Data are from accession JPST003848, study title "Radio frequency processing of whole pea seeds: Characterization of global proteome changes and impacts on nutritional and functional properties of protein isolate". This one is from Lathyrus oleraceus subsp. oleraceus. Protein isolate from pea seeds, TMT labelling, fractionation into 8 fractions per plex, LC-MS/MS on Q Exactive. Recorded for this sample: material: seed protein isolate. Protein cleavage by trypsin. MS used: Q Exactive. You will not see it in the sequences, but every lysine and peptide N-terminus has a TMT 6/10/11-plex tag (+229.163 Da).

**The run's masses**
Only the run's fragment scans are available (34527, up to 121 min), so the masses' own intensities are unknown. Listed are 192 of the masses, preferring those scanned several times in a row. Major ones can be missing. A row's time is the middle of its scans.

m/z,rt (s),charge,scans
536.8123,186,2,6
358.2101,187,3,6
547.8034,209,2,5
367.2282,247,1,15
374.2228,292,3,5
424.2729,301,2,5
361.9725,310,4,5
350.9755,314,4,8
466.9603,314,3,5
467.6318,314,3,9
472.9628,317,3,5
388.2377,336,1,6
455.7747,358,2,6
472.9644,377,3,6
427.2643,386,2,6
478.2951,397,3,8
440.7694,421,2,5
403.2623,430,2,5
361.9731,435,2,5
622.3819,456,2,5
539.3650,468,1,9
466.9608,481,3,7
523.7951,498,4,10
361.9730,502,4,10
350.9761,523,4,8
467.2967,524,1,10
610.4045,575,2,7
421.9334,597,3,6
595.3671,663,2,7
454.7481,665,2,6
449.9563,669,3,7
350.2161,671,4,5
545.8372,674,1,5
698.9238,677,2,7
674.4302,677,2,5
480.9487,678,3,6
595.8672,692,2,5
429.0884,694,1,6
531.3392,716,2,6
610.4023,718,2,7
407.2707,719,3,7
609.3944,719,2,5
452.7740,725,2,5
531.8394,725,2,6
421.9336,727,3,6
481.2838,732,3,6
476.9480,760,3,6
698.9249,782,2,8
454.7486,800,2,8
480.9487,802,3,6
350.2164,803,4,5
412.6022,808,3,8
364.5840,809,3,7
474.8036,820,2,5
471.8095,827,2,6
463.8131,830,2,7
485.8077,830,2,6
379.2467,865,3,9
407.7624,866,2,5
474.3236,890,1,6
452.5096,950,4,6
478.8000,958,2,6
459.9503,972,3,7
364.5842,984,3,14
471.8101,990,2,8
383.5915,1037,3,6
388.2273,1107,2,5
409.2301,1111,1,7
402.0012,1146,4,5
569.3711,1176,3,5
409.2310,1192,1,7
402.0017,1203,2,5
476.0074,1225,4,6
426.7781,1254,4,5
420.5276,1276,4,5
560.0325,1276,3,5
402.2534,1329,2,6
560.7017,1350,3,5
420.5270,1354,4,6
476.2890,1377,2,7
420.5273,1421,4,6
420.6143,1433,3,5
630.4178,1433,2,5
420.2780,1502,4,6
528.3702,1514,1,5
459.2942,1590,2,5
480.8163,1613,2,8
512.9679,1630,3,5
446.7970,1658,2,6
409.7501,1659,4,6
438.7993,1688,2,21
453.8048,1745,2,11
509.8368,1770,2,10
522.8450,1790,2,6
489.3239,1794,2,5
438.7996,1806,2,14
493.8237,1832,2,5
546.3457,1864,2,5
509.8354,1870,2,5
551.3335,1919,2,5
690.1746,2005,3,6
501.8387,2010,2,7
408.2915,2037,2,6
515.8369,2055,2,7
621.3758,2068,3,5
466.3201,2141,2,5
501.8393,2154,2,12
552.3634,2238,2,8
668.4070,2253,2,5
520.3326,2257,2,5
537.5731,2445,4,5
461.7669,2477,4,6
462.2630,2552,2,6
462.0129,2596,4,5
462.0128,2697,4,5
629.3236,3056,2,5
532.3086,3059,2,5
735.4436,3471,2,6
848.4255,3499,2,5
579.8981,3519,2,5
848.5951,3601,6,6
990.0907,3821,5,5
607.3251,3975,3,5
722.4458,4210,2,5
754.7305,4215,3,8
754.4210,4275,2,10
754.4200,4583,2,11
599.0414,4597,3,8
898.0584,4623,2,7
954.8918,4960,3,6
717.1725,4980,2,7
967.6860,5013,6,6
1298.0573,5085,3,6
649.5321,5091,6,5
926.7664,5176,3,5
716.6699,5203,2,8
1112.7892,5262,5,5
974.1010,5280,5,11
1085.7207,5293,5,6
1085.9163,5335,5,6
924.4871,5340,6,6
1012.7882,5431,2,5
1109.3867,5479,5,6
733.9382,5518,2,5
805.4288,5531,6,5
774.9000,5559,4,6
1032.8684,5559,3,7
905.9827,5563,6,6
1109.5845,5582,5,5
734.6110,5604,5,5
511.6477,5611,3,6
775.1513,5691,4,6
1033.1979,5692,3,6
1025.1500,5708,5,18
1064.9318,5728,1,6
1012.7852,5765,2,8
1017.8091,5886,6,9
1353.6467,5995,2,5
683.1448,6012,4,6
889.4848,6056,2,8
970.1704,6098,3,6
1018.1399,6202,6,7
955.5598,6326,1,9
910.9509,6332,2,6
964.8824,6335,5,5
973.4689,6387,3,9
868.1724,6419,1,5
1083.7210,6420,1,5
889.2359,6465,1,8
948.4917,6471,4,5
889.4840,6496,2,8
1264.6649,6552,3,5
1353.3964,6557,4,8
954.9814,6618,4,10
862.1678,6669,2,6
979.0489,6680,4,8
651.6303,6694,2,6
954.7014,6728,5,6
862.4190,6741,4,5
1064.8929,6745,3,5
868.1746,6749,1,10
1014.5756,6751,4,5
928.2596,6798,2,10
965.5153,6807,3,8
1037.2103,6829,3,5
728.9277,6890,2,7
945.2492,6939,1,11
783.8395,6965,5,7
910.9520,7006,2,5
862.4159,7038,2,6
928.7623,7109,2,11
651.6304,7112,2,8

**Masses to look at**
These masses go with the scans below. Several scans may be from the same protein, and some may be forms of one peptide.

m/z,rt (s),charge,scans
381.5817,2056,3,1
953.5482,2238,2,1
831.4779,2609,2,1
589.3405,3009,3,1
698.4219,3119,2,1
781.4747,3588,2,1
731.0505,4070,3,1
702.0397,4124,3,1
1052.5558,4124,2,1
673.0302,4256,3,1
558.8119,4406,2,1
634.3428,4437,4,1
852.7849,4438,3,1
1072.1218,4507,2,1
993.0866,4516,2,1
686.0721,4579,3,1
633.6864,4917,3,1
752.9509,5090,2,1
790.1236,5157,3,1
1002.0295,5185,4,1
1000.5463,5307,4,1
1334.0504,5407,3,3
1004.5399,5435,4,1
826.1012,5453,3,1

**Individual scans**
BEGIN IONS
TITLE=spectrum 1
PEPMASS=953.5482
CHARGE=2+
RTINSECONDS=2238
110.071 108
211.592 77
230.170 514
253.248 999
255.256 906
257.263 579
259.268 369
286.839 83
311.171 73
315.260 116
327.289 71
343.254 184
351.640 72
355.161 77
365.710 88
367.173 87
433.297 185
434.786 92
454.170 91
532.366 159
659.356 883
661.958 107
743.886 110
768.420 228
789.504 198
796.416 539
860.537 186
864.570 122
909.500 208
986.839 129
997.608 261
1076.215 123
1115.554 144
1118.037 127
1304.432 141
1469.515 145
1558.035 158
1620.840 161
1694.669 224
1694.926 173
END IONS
Call: LSGGDHIHAGTVVGK - secure, 99%
From: Ribulose bisphosphate carboxylase large chain (rbcL, P04717)
Peak assignments: 433.297: y2, 532.366: y3, 789.504: y6, 860.537: y7, 997.608: y8, 343.254: b1, 659.356: b5, 796.416: b6, 909.500: b7, 315.260: a1, 768.420: a6, 367.173: int HAGT, 110.071: immonium H, 230.170: whole tag

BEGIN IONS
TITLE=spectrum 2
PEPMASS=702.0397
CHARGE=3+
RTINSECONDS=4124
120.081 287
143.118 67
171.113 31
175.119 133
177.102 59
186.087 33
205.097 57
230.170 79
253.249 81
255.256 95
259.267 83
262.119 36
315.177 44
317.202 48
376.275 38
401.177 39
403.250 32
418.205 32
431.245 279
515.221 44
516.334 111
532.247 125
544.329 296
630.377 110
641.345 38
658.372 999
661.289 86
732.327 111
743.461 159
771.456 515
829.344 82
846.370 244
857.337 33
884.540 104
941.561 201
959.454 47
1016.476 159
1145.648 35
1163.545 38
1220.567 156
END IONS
Call: SNLNLLGFGINAENNER - secure, 99%
From: Convicilin (cvc, Q9M3X6)
Peak assignments: 175.119: y1, 418.205: y3, 532.247: y4, 661.289: y5, 732.327: y6, 846.370: y7, 959.454: y8, 1016.476: y9, 1163.545: y10, 1220.567: y11, 317.202: b1, 431.245: b2, 544.329: b3, 658.372: b4, 771.456: b5, 884.540: b6, 941.561: b7, 1145.648: b9, 401.177: y3-NH3, 515.221: y4-NH3, 829.344: y7-NH3, 641.345: b4-NH3, 403.250: a2, 516.334: a3, 630.377: a4, 743.461: a5, 143.118: int LG-CO, 171.113: int LG, 177.102: int GF-CO, 186.087: int NA, 205.097: int GF, 262.119: int GFG, 120.081: immonium F, 230.170: whole tag

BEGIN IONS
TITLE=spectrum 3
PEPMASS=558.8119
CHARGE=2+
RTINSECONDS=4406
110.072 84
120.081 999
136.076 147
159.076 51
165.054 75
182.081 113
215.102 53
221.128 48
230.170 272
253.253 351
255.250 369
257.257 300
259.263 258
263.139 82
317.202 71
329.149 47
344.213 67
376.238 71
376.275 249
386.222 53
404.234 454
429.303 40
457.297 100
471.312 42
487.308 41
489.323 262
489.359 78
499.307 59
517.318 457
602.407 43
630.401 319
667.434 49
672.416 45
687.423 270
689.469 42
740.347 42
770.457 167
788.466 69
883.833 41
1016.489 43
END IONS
Call: SSILGTFY - secure, 99%
From: Convicilin (cvc, Q9M3X6)
Peak assignments: 182.081: y1, 329.149: y2, 317.202: b1, 404.234: b2, 517.318: b3, 630.401: b4, 687.423: b5, 788.466: b6, 386.222: b2-H2O, 499.307: b3-H2O, 770.457: b6-H2O, 376.238: a2, 489.323: a3, 602.407: a4, 159.076: int GT, 120.081: immonium F, 136.076: immonium Y, 230.170: whole tag

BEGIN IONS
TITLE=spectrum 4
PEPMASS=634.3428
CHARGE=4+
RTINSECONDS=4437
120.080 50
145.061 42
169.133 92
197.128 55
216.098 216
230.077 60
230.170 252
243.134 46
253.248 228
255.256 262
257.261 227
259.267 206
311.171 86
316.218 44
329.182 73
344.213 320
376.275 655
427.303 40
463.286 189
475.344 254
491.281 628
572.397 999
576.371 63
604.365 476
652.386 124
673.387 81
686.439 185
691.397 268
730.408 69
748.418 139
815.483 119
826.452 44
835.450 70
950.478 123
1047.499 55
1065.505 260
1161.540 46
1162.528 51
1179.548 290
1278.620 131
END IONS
Call: NFLSGSDDNVISQIENPVK - secure, 99%
From: Convicilin (cvc, Q9M3X6)
Peak assignments: 376.275: y1, 475.344: y2, 572.397: y3, 686.439: y4, 815.483: y5, 344.213: b1, 491.281: b2, 604.365: b3, 691.397: b4, 748.418: b5, 835.450: b6, 950.478: b7, 1065.505: b8, 1179.548: b9, 1278.620: b10, 673.387: b4-H2O, 730.408: b5-H2O, 1047.499: b8-H2O, 1161.540: b9-H2O, 1162.528: b9-NH3, 316.218: a1, 463.286: a2, 576.371: a3, 145.061: int SG, 169.133: int PV-CO, 197.128: int PV, 216.098: int SQ, 230.077: int DN, 243.134: int IE, 311.171: int NPV, 329.182: int ISQ, 120.080: immonium F, 230.170: whole tag

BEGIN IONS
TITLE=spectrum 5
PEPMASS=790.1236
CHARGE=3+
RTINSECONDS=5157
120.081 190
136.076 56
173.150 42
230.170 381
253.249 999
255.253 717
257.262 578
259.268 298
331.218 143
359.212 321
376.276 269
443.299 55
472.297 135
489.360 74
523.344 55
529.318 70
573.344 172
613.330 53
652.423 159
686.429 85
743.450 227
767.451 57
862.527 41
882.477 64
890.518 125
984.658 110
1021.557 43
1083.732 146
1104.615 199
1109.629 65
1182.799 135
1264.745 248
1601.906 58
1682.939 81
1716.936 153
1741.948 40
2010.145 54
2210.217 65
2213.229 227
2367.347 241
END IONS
Call: EITLGFVDLLRDDYIK - secure, 99%
From: Ribulose bisphosphate carboxylase large chain (rbcL, P04717)
Peak assignments: 376.276: y1, 489.360: y2, 652.423: y3, 767.451: y4, 882.477: y5, 1264.745: y8, 1682.939: y12, 2010.145: y15, 359.212: b1, 472.297: b2, 573.344: b3, 686.429: b4, 743.450: b5, 890.518: b6, 1104.615: b8, 1601.906: b12, 1716.936: b13, 1021.557: y6-NH3, 331.218: a1, 862.527: a6, 120.081: immonium F, 136.076: immonium Y, 230.170: whole tag

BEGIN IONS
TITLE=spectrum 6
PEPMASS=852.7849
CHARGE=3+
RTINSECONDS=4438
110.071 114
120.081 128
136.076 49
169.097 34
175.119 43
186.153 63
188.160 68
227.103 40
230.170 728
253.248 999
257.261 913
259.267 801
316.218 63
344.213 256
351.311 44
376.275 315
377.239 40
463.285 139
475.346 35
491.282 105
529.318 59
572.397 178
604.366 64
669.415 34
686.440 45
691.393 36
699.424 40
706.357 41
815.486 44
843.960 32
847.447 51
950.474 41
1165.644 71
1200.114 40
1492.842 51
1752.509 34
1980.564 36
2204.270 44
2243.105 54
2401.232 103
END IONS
Compared with scan 4, the neutral mass is about 21.99 Da heavier. The peaks in common include scan 4's b2, b3, b4, b7, y1, y2, y3 and y4.
Call: NFLSGSDDNVISQIENPVK and a sodium ion in place of a proton (+21.982 Da), position not fixed by the fragments - probable, 90%
From: Convicilin (cvc, Q9M3X6)
Peak assignments: 376.275: y1, 475.346: y2, 572.397: y3, 686.440: y4, 1165.644: y8, 344.213: b1, 491.282: b2, 604.366: b3, 691.393: b4, 950.474: b7, 669.415: y4-NH3, 316.218: a1, 463.285: a2, 120.081: immonium F, 230.170: whole tag

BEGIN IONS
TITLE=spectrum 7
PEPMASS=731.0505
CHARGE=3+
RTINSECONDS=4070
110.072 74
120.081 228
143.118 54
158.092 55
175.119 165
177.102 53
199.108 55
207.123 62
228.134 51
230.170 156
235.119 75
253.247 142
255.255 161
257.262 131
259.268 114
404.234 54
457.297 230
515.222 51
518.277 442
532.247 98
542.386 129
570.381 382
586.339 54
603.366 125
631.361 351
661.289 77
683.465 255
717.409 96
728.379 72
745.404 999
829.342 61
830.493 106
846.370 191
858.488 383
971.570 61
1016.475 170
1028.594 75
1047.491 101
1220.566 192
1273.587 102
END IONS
Compared with scan 2, this peptide measures about 87.03 Da heavier. Shared peaks include scan 2's y1, y4, y5, y7, y9 and y11. Shifted by that mass: scan 2's b1 to 404.234 (b2 here), b2 to 518.277 (b3 here), b3 to 631.361 (b4 here), b4 to 745.404 (b5 here), b5 to 858.488 (b6 here).
Call: SSNLNLLGFGINAENNER - secure, 99%
From: Convicilin (cvc, Q9M3X6)
Peak assignments: 175.119: y1, 532.247: y4, 661.289: y5, 846.370: y7, 1016.475: y9, 1220.566: y11, 404.234: b2, 518.277: b3, 631.361: b4, 745.404: b5, 858.488: b6, 971.570: b7, 1028.594: b8, 158.092: y1-NH3, 515.222: y4-NH3, 829.342: y7-NH3, 728.379: b5-NH3, 603.366: a4, 717.409: a5, 830.493: a6, 228.134: int NL, 120.081: immonium F, 230.170: whole tag

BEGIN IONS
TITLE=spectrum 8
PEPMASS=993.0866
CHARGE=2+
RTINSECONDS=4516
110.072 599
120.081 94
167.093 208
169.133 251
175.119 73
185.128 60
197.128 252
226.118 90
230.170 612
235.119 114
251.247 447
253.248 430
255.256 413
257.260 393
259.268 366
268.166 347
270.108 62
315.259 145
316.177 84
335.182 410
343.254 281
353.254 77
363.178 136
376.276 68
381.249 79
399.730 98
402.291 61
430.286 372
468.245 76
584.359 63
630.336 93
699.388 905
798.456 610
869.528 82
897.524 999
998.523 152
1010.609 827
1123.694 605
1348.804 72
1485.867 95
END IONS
Call: LSPGDVVIIPAGHPVAIT - secure, 99%
From: Convicilin (cvc, Q9M3X6)
Peak assignments: 343.254: b1, 430.286: b2, 584.359: b4, 699.388: b5, 798.456: b6, 897.524: b7, 1010.609: b8, 1123.694: b9, 1348.804: b12, 1485.867: b13, 315.259: a1, 402.291: a2, 869.528: a7, 169.133: int PV-CO, 185.128: int AI, 197.128: int PV, 226.118: int PAG, 235.119: int HP, 268.166: int PVA, 270.108: int PGD, 363.178: int PAGH, 381.249: int PVAI, 468.245: int PGDVV, 110.072: immonium H, 230.170: whole tag

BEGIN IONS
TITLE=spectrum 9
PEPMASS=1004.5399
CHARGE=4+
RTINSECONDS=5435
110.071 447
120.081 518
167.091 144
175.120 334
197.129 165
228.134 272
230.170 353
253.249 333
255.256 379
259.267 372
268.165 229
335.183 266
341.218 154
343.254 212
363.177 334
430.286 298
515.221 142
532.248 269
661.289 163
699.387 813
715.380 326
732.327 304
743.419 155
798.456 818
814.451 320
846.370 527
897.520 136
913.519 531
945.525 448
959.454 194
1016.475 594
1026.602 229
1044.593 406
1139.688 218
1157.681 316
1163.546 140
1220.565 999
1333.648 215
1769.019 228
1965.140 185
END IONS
Call: LSP[+15.9949]GDVVIIPAGHPVAITASSNLNLLGFGINAENNER - outside chance, 35%
From: Convicilin (cvc, Q9M3X6), if the peptide is right
Peak assignments: 175.120: y1, 532.248: y4, 661.289: y5, 732.327: y6, 846.370: y7, 959.454: y8, 1016.475: y9, 1163.546: y10, 1220.565: y11, 1333.648: y12, 343.254: b1, 430.286: b2, 715.380: b5, 814.451: b6, 913.519: b7, 1026.602: b8, 1139.688: b9, 1769.019: b16, 515.221: y4-NH3, 1965.140: b18-H2O, 197.129: int PV, 228.134: int NL, 268.165: int PVA, 341.218: int LNL, 363.177: int PAGH, 110.071: immonium H, 120.081: immonium F, 230.170: whole tag

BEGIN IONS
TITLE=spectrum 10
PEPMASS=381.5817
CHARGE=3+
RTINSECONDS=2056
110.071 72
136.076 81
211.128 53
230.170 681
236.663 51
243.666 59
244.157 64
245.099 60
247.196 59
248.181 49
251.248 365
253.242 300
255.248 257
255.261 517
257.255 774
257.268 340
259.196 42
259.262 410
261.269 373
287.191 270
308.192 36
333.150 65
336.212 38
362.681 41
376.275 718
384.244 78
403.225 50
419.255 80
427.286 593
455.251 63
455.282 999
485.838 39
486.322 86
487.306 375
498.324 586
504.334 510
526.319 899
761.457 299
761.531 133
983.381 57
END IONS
Call: GPAAIQK - secure, 99%
From: Keratin, type I cytoskeletal 9 (KRT9, P35527, Homo sapiens) (or a close relative), a common contaminant
Peak assignments: 376.275: y1, 504.334: y2, 287.191: b1, 384.244: b2, 455.282: b3, 526.319: b4, 486.322: y2-H2O, 487.306: y2-NH3, 244.157: y2-NH3++, 259.196: a1, 427.286: a3, 498.324: a4, 230.170: whole tag

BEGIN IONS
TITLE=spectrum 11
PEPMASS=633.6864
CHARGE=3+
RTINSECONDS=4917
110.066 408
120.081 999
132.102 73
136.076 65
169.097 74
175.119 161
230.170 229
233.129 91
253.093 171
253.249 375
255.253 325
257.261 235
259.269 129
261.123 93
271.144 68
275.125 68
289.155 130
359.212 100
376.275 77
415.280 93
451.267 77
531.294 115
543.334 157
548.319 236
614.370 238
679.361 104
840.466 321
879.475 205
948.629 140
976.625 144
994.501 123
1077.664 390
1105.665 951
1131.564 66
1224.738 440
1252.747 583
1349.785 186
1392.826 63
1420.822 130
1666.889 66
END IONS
Call: EIKFEFPAMDTL - secure, 99%
From: Ribulose bisphosphate carboxylase large chain (rbcL, P04717)
Peak assignments: 132.102: y1, 359.212: b1, 415.280: b3++, 976.625: b4, 1105.665: b5, 1349.785: b7, 1420.822: b8, 1666.889: b10, 948.629: a4, 1077.664: a5, 1392.826: a8, 120.081: immonium F, 230.170: whole tag

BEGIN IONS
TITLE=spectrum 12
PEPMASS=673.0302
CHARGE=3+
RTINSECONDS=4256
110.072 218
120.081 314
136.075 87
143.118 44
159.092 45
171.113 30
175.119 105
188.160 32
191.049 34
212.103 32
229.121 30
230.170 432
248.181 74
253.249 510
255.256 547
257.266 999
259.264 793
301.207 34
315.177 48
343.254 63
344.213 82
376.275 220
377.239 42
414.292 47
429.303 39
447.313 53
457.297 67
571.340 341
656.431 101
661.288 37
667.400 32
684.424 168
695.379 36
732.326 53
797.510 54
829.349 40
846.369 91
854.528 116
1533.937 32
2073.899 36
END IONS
Against scan 2, the neutral mass is about 87.03 Da lighter. The peaks in common include that scan's y1, y5, y6 and y7. Moved by the same mass: scan 2's b2 to 344.213 (b1 here), b3 to 457.297 (b2 here), b4 to 571.340 (b3 here), b5 to 684.424 (b4 here), b6 to 797.510 (b5 here).
Call: NLNLLGFGINAENNER - secure, 99%
From: Convicilin (cvc, Q9M3X6)
Peak assignments: 175.119: y1, 661.288: y5, 732.326: y6, 846.369: y7, 344.213: b1, 457.297: b2, 571.340: b3, 684.424: b4, 797.510: b5, 854.528: b6, 829.349: y7-NH3, 667.400: b4-NH3, 429.303: a2, 656.431: a4, 120.081: immonium F, 230.170: whole tag

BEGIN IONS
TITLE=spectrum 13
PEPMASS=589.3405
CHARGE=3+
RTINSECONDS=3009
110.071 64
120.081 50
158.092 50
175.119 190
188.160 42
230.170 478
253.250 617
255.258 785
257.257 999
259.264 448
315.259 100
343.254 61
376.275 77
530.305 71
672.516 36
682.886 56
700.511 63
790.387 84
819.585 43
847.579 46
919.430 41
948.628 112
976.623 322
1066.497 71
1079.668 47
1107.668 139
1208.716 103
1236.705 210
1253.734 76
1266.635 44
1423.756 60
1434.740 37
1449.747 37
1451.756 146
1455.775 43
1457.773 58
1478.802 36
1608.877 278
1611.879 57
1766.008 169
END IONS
Call: IKFEMEQNLR - secure, 99%
From: Keratin, type I cytoskeletal 9 (KRT9, P35527, Homo sapiens) (or a close relative), a common contaminant
Peak assignments: 175.119: y1, 530.305: y4, 790.387: y6, 919.430: y7, 1066.497: y8, 1423.756: y9, 343.254: b1, 700.511: b2, 847.579: b3, 976.623: b4, 1107.668: b5, 1236.705: b6, 682.886: b7++, 1478.802: b8, 158.092: y1-NH3, 315.259: a1, 672.516: a2, 819.585: a3, 948.628: a4, 1079.668: a5, 1208.716: a6, 1766.008: precursor, 120.081: immonium F, 230.170: whole tag

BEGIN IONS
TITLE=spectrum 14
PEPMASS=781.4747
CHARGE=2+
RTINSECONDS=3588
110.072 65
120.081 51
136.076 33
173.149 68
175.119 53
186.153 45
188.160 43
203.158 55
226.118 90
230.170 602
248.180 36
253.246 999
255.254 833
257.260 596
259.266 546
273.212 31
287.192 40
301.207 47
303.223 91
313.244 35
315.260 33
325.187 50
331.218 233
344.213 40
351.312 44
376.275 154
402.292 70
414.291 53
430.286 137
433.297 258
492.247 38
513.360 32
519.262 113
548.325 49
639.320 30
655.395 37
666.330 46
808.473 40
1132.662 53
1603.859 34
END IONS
Call: TVPQVFIN[+0.9840]GK - secure, 99%
From: Glutaredoxin-C4 (KIW84_013931, A0A9D5GYG8)
Peak assignments: 376.275: y1, 433.297: y2, 548.325: y3, 808.473: y5, 1132.662: y8, 331.218: b1, 430.286: b2, 655.395: b4, 303.223: a1, 402.292: a2, 120.081: immonium F, 230.170: whole tag

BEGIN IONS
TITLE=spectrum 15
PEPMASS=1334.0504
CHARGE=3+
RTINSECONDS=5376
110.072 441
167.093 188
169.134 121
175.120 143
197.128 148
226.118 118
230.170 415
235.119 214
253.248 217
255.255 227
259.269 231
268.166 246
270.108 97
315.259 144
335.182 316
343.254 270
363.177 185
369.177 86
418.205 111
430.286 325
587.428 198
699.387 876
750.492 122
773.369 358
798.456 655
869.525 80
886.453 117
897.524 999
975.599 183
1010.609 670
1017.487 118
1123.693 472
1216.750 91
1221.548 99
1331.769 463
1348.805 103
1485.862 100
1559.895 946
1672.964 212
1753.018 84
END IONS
Call: LSPGDVVIIPAGHPVAITASSNLNLLGFGINAEN[+0.9840]NER - outside chance, 25% / LSPGDVVIIPAGHPVAITASSNLNLLGFGIN[+0.9840]AENNER - outside chance, 10%
The doubt is over which residue is modified.
From: Convicilin (cvc, Q9M3X6), if the peptide is right
Peak assignments (first sequence): 175.120: y1, 418.205: y3, 1221.548: y11, 343.254: b1, 430.286: b2, 699.387: b5, 798.456: b6, 897.524: b7, 1010.609: b8, 1123.693: b9, 1348.805: b12, 1485.862: b13, 1753.018: b16, 315.259: a1, 869.525: a7, 169.134: int PV-CO, 197.128: int PV, 226.118: int PAG, 235.119: int HP, 268.166: int PVA, 270.108: int PGD, 363.177: int PAGH, 369.177: int PGDV, 110.072: immonium H, 230.170: whole tag

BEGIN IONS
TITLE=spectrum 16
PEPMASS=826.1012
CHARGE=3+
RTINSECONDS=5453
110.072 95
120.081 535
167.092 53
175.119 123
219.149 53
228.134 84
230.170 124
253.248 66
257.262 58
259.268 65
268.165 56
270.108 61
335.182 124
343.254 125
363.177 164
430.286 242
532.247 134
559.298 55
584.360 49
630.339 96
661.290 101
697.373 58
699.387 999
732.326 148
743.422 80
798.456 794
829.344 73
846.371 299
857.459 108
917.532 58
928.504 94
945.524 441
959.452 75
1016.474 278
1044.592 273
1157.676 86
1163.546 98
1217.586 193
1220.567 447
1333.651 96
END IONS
Compared with scan 7, this peptide measures about 285.15 Da heavier. Shared peaks include scan 7's y1, y4, y5, y7, y9 and y11.
Call: ITASSNLNLLGFGINAENNER - secure, 99%
From: Convicilin (cvc, Q9M3X6)
Peak assignments: 175.119: y1, 532.247: y4, 661.290: y5, 732.326: y6, 846.371: y7, 959.452: y8, 1016.474: y9, 1163.546: y10, 1220.567: y11, 1333.651: y12, 343.254: b1, 829.344: y7-NH3, 584.360: b4-H2O, 120.081: immonium F, 230.170: whole tag

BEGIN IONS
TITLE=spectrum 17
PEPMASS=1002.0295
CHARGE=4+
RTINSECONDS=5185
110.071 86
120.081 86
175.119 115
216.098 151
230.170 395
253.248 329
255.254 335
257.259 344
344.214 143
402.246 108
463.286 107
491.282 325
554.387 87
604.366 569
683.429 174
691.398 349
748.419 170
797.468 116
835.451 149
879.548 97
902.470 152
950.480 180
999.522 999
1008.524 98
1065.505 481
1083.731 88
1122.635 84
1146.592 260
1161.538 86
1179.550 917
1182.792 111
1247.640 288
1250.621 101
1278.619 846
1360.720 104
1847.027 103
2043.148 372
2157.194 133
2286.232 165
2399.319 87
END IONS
Compared with scan 4, the neutral mass is about 1470.75 Da heavier. Shared peaks include scan 4's b3, b4, b5, b6, b7, b8, b9 and b10. Shifted by that mass: that scan's y1 to 1847.027 (y14 here), y3 to 2043.148 (y16 here), y4 to 2157.194 (y17 here), y5 to 2286.232 (y18 here).
Call: NFLSGSDDNVISQIENPVKELTFPGSVQEINR - secure, 99%
From: Convicilin (cvc, Q9M3X6)
Peak assignments: 175.119: y1, 402.246: y3, 902.470: y8, 999.522: y9, 1146.592: y10, 1247.640: y11, 1360.720: y12, 1847.027: y14, 2043.148: y16, 2157.194: y17, 2286.232: y18, 2399.319: y19, 344.214: b1, 491.282: b2, 604.366: b3, 691.398: b4, 748.419: b5, 835.451: b6, 950.480: b7, 1065.505: b8, 1179.550: b9, 1278.619: b10, 1161.538: b9-H2O, 463.286: a2, 1250.621: a10, 216.098: int SQ, 554.387: int PVK, 683.429: int PVKE, 120.081: immonium F, 230.170: whole tag

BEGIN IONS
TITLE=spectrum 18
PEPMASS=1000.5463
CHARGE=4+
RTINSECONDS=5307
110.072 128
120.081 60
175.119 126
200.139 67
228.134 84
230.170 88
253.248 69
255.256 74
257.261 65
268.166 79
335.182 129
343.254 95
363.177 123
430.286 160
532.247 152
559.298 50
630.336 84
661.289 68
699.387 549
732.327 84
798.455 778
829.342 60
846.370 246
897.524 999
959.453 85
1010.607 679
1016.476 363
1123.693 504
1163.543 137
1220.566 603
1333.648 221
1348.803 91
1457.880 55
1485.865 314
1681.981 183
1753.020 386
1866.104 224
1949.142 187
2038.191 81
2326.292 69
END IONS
Against scan 16, the neutral mass is about 1522.87 Da heavier. The peaks in common include scan 16's y5, y6, y7, y8, y9, y10, y11 and y12.
Call: LSPGDVVIIPAGHPVAITASSNLNLLGFGINAENNER - secure, 99%
From: Convicilin (cvc, Q9M3X6)
Peak assignments: 175.119: y1, 532.247: y4, 661.289: y5, 732.327: y6, 846.370: y7, 959.453: y8, 1016.476: y9, 1163.543: y10, 1220.566: y11, 1333.648: y12, 343.254: b1, 430.286: b2, 699.387: b5, 798.455: b6, 897.524: b7, 1010.607: b8, 1123.693: b9, 1348.803: b12, 1485.865: b13, 1681.981: b15, 1753.020: b16, 1866.104: b17, 2038.191: b19, 2326.292: b22, 829.342: y7-NH3, 1949.142: b18-H2O, 200.139: int NL-CO, 228.134: int NL, 268.166: int PVA, 363.177: int PAGH, 559.298: int PAGHPV, 110.072: immonium H, 120.081: immonium F, 230.170: whole tag

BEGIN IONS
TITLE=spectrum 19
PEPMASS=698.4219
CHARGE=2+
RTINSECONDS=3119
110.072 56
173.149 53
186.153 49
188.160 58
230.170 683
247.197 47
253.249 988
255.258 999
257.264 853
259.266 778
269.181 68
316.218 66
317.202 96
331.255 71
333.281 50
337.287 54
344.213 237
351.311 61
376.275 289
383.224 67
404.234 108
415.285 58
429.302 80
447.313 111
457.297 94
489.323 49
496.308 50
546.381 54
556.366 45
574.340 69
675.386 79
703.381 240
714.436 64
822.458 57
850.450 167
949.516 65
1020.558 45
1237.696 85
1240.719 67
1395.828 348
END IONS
Call: SSLGEFVAK - probable, 90%
From: Glutaredoxin-C4 (KIW84_013931, A0A9D5GYG8)
Peak assignments: 376.275: y1, 447.313: y2, 546.381: y3, 317.202: b1, 404.234: b2, 574.340: b4, 703.381: b5, 850.450: b6, 949.516: b7, 1020.558: b8, 429.302: y2-H2O, 489.323: a3, 675.386: a5, 822.458: a6, 1395.828: precursor, 230.170: whole tag

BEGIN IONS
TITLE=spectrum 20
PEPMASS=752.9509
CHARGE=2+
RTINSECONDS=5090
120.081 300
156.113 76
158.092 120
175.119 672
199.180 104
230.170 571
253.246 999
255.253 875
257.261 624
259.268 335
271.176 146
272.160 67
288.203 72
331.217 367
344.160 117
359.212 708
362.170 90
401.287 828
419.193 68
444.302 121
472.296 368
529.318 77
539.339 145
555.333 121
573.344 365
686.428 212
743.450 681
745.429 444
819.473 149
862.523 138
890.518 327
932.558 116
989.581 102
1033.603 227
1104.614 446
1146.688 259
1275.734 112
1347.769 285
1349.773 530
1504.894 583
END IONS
Against scan 5, this peptide measures about 863.46 Da lighter. Shared peaks include that scan's b1, b2, b3, b4, b5, b6 and b8. Moved by the same mass: that scan's y8 to 401.287 (y3 here), y12 to 819.473 (y7 here), y15 to 1146.688 (y10 here).
Call: EITLGFVDLLR - secure, 99%
From: Ribulose bisphosphate carboxylase large chain (rbcL, P04717)
Peak assignments: 175.119: y1, 288.203: y2, 401.287: y3, 819.473: y7, 932.558: y8, 1033.603: y9, 1146.688: y10, 359.212: b1, 472.296: b2, 573.344: b3, 686.428: b4, 743.450: b5, 890.518: b6, 989.581: b7, 1104.614: b8, 158.092: y1-NH3, 271.176: y2-NH3, 745.429: y6-NH3, 555.333: b3-H2O, 331.217: a1, 444.302: a2, 862.523: a6, 1504.894: precursor, 272.160: int TLG, 362.170: int FVD, 419.193: int GFVD, 120.081: immonium F, 230.170: whole tag

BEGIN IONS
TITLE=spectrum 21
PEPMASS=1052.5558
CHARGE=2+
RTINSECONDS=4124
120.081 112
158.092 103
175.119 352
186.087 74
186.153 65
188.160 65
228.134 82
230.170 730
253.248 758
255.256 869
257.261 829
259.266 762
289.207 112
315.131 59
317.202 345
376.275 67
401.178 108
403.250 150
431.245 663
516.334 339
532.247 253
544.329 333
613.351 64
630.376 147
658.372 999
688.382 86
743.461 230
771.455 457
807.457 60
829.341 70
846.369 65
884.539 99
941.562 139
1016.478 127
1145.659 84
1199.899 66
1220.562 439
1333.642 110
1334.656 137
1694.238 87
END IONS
Same neutral mass as scan 2, in a different charge state and at about the same time. Shared peaks include that scan's b6, b7, b9, y1, y4, y7, y9 and y11.
Call: SNLNLLGFGINAENNER - secure, 99%
From: Convicilin (cvc, Q9M3X6)
Peak assignments: 175.119: y1, 532.247: y4, 846.369: y7, 1016.478: y9, 1220.562: y11, 1333.642: y12, 317.202: b1, 431.245: b2, 544.329: b3, 658.372: b4, 771.455: b5, 884.539: b6, 941.562: b7, 1145.659: b9, 158.092: y1-NH3, 401.178: y3-NH3, 829.341: y7-NH3, 289.207: a1, 403.250: a2, 516.334: a3, 630.376: a4, 743.461: a5, 186.087: int NA, 228.134: int NL, 315.131: int NAE, 120.081: immonium F, 230.170: whole tag, 1334.656: y12 M+1

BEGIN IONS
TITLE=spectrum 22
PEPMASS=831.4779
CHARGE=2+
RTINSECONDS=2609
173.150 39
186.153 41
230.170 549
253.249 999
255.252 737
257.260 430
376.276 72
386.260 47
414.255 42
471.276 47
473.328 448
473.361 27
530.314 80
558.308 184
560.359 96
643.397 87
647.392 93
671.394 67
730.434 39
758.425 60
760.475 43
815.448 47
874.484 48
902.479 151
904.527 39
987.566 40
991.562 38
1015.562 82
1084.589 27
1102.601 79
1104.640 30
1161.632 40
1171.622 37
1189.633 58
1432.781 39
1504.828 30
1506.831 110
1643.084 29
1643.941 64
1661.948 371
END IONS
Call: PSGSISGSLSSPK - secure, 99%
From: Outer envelope pore protein 16 (KIW84_057846, A0A9D4X498)
Peak assignments: 376.276: y1, 473.328: y2, 560.359: y3, 647.392: y4, 760.475: y5, 904.527: y7, 991.562: y8, 1104.640: y9, 414.255: b2, 471.276: b3, 558.308: b4, 671.394: b5, 758.425: b6, 815.448: b7, 902.479: b8, 1015.562: b9, 1102.601: b10, 1189.633: b11, 1084.589: b10-H2O, 1171.622: b11-H2O, 386.260: a2, 530.314: a4, 643.397: a5, 730.434: a6, 874.484: a8, 987.566: a9, 1161.632: a11, 1661.948: precursor, 230.170: whole tag

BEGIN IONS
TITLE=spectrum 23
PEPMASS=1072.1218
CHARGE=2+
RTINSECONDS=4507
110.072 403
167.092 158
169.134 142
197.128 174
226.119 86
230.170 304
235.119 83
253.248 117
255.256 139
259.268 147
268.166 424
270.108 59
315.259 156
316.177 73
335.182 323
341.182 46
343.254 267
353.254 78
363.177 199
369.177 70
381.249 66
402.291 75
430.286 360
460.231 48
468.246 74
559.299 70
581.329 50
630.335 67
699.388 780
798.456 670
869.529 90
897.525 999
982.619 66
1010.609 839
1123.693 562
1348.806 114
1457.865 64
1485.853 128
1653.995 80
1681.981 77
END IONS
Compared with scan 8, the neutral mass is about 158.07 Da heavier. Recurring here: that scan's b2, b5, b6, b7, b8, b9, b12 and b13.
Call: LSPGDVVIIPAGHPVAITAS - secure, 99%
From: Convicilin (cvc, Q9M3X6)
Peak assignments: 343.254: b1, 430.286: b2, 699.388: b5, 798.456: b6, 897.525: b7, 1010.609: b8, 1123.693: b9, 1348.806: b12, 1485.853: b13, 1681.981: b15, 315.259: a1, 402.291: a2, 869.529: a7, 982.619: a8, 1457.865: a13, 1653.995: a15, 169.134: int PV-CO, 197.128: int PV, 226.119: int PAG, 235.119: int HP, 268.166: int PVA, 270.108: int PGD, 363.177: int PAGH, 369.177: int PGDV, 381.249: int PVAI, 460.231: int PAGHP, 468.246: int PGDVV, 559.299: int PAGHPV, 581.329: int PGDVVI, 110.072: immonium H, 230.170: whole tag

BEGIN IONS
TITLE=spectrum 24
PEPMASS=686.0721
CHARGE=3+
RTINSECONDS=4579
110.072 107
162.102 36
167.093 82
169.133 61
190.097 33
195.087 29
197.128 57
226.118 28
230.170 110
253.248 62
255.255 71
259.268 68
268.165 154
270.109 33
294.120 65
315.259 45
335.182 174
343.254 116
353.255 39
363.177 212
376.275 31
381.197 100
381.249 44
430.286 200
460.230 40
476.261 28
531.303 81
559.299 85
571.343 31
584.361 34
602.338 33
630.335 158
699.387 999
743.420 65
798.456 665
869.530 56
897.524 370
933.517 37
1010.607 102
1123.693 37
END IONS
Compared with scan 8, this peptide measures about 71.04 Da heavier. The peaks in common include scan 8's b1, b2, b4, b5, b6, b7, b8 and b9.
Call: LSPGDVVIIPAGHPVAITA - secure, 99%
From: Convicilin (cvc, Q9M3X6)
Peak assignments: 571.343: y6, 933.517: y10, 343.254: b1, 430.286: b2, 584.361: b4, 699.387: b5, 798.456: b6, 897.524: b7, 1010.607: b8, 1123.693: b9, 315.259: a1, 869.530: a7, 167.093: int GH-CO, 169.133: int PV-CO, 195.087: int GH, 197.128: int PV, 226.118: int PAG, 268.165: int PVA, 270.109: int PGD, 363.177: int PAGH, 381.249: int PVAI, 460.230: int PAGHP, 559.299: int PAGHPV, 110.072: immonium H, 230.170: whole tag

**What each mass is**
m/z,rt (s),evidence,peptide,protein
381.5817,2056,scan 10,GPAAIQK,"KRT9 of Homo sapiens (or a close relative), a contaminant"
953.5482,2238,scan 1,LSGGDHIHAGTVVGK,rbcL
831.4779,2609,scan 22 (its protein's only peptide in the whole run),PSGSISGSLSSPK,Outer envelope pore protein 16 (A0A9D4X498) (rests on one peptide)
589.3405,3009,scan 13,IKFEMEQNLR,"KRT9 of Homo sapiens (or a close relative), a contaminant"
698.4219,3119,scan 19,SSLGEFVAK,Glutaredoxin-C4 (A0A9D5GYG8)
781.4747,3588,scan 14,TVPQVFIN[+0.9840]GK,Glutaredoxin-C4 (A0A9D5GYG8)
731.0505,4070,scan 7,SSNLNLLGFGINAENNER,cvc
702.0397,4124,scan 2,SNLNLLGFGINAENNER,cvc
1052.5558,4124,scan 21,SNLNLLGFGINAENNER,cvc
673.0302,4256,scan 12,NLNLLGFGINAENNER,cvc
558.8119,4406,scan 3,SSILGTFY,cvc
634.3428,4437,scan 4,NFLSGSDDNVISQIENPVK,cvc
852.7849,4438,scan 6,NFLSGSDDNVISQIENPVK + a sodium ion in place of a proton (+21.982 Da) (site open),cvc
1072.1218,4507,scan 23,LSPGDVVIIPAGHPVAITAS,cvc
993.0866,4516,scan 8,LSPGDVVIIPAGHPVAIT,cvc
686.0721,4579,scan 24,LSPGDVVIIPAGHPVAITA,cvc
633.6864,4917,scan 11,EIKFEFPAMDTL,rbcL
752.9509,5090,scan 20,EITLGFVDLLR,rbcL
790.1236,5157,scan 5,EITLGFVDLLRDDYIK,rbcL
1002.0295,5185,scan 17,NFLSGSDDNVISQIENPVKELTFPGSVQEINR,cvc
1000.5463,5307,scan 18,LSPGDVVIIPAGHPVAITASSNLNLLGFGINAENNER,cvc
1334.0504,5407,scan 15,LSPGDVVIIPAGHPVAITASSNLNLLGFGINAEN[+0.9840]NER (only a guess),"cvc, if the peptide is right"
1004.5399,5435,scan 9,LSP[+15.9949]GDVVIIPAGHPVAITASSNLNLLGFGINAENNER (only a guess),"cvc, if the peptide is right"
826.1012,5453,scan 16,ITASSNLNLLGFGINAENNER,cvc

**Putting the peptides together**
- Scans 1, 5, 11 and 20: 4 peptides of Ribulose bisphosphate carboxylase large chain (rbcL, P04717). These scans cover residues 320-334, 340-355 and 464-475 of its 475 residues.
- Scans 2, 3, 4, 6, 7, 8, 12, 16, 17, 18, 21, 23 and 24: 11 peptides of Convicilin (cvc, Q9M3X6). These scans cover residues 508-576 and 606-613 of its 613 residues. Scans 9 and 15 may belong here too.
- Scans 10 and 13: 2 peptides of Keratin, type I cytoskeletal 9 (KRT9, P35527, Homo sapiens), a common contaminant. These scans cover residues 193-199 and 241-250 of its 623 residues.
- Scans 14 and 19: 2 peptides of Glutaredoxin-C4 (KIW84_013931, A0A9D5GYG8). These scans cover residues 30-38 and 96-105 of its 136 residues.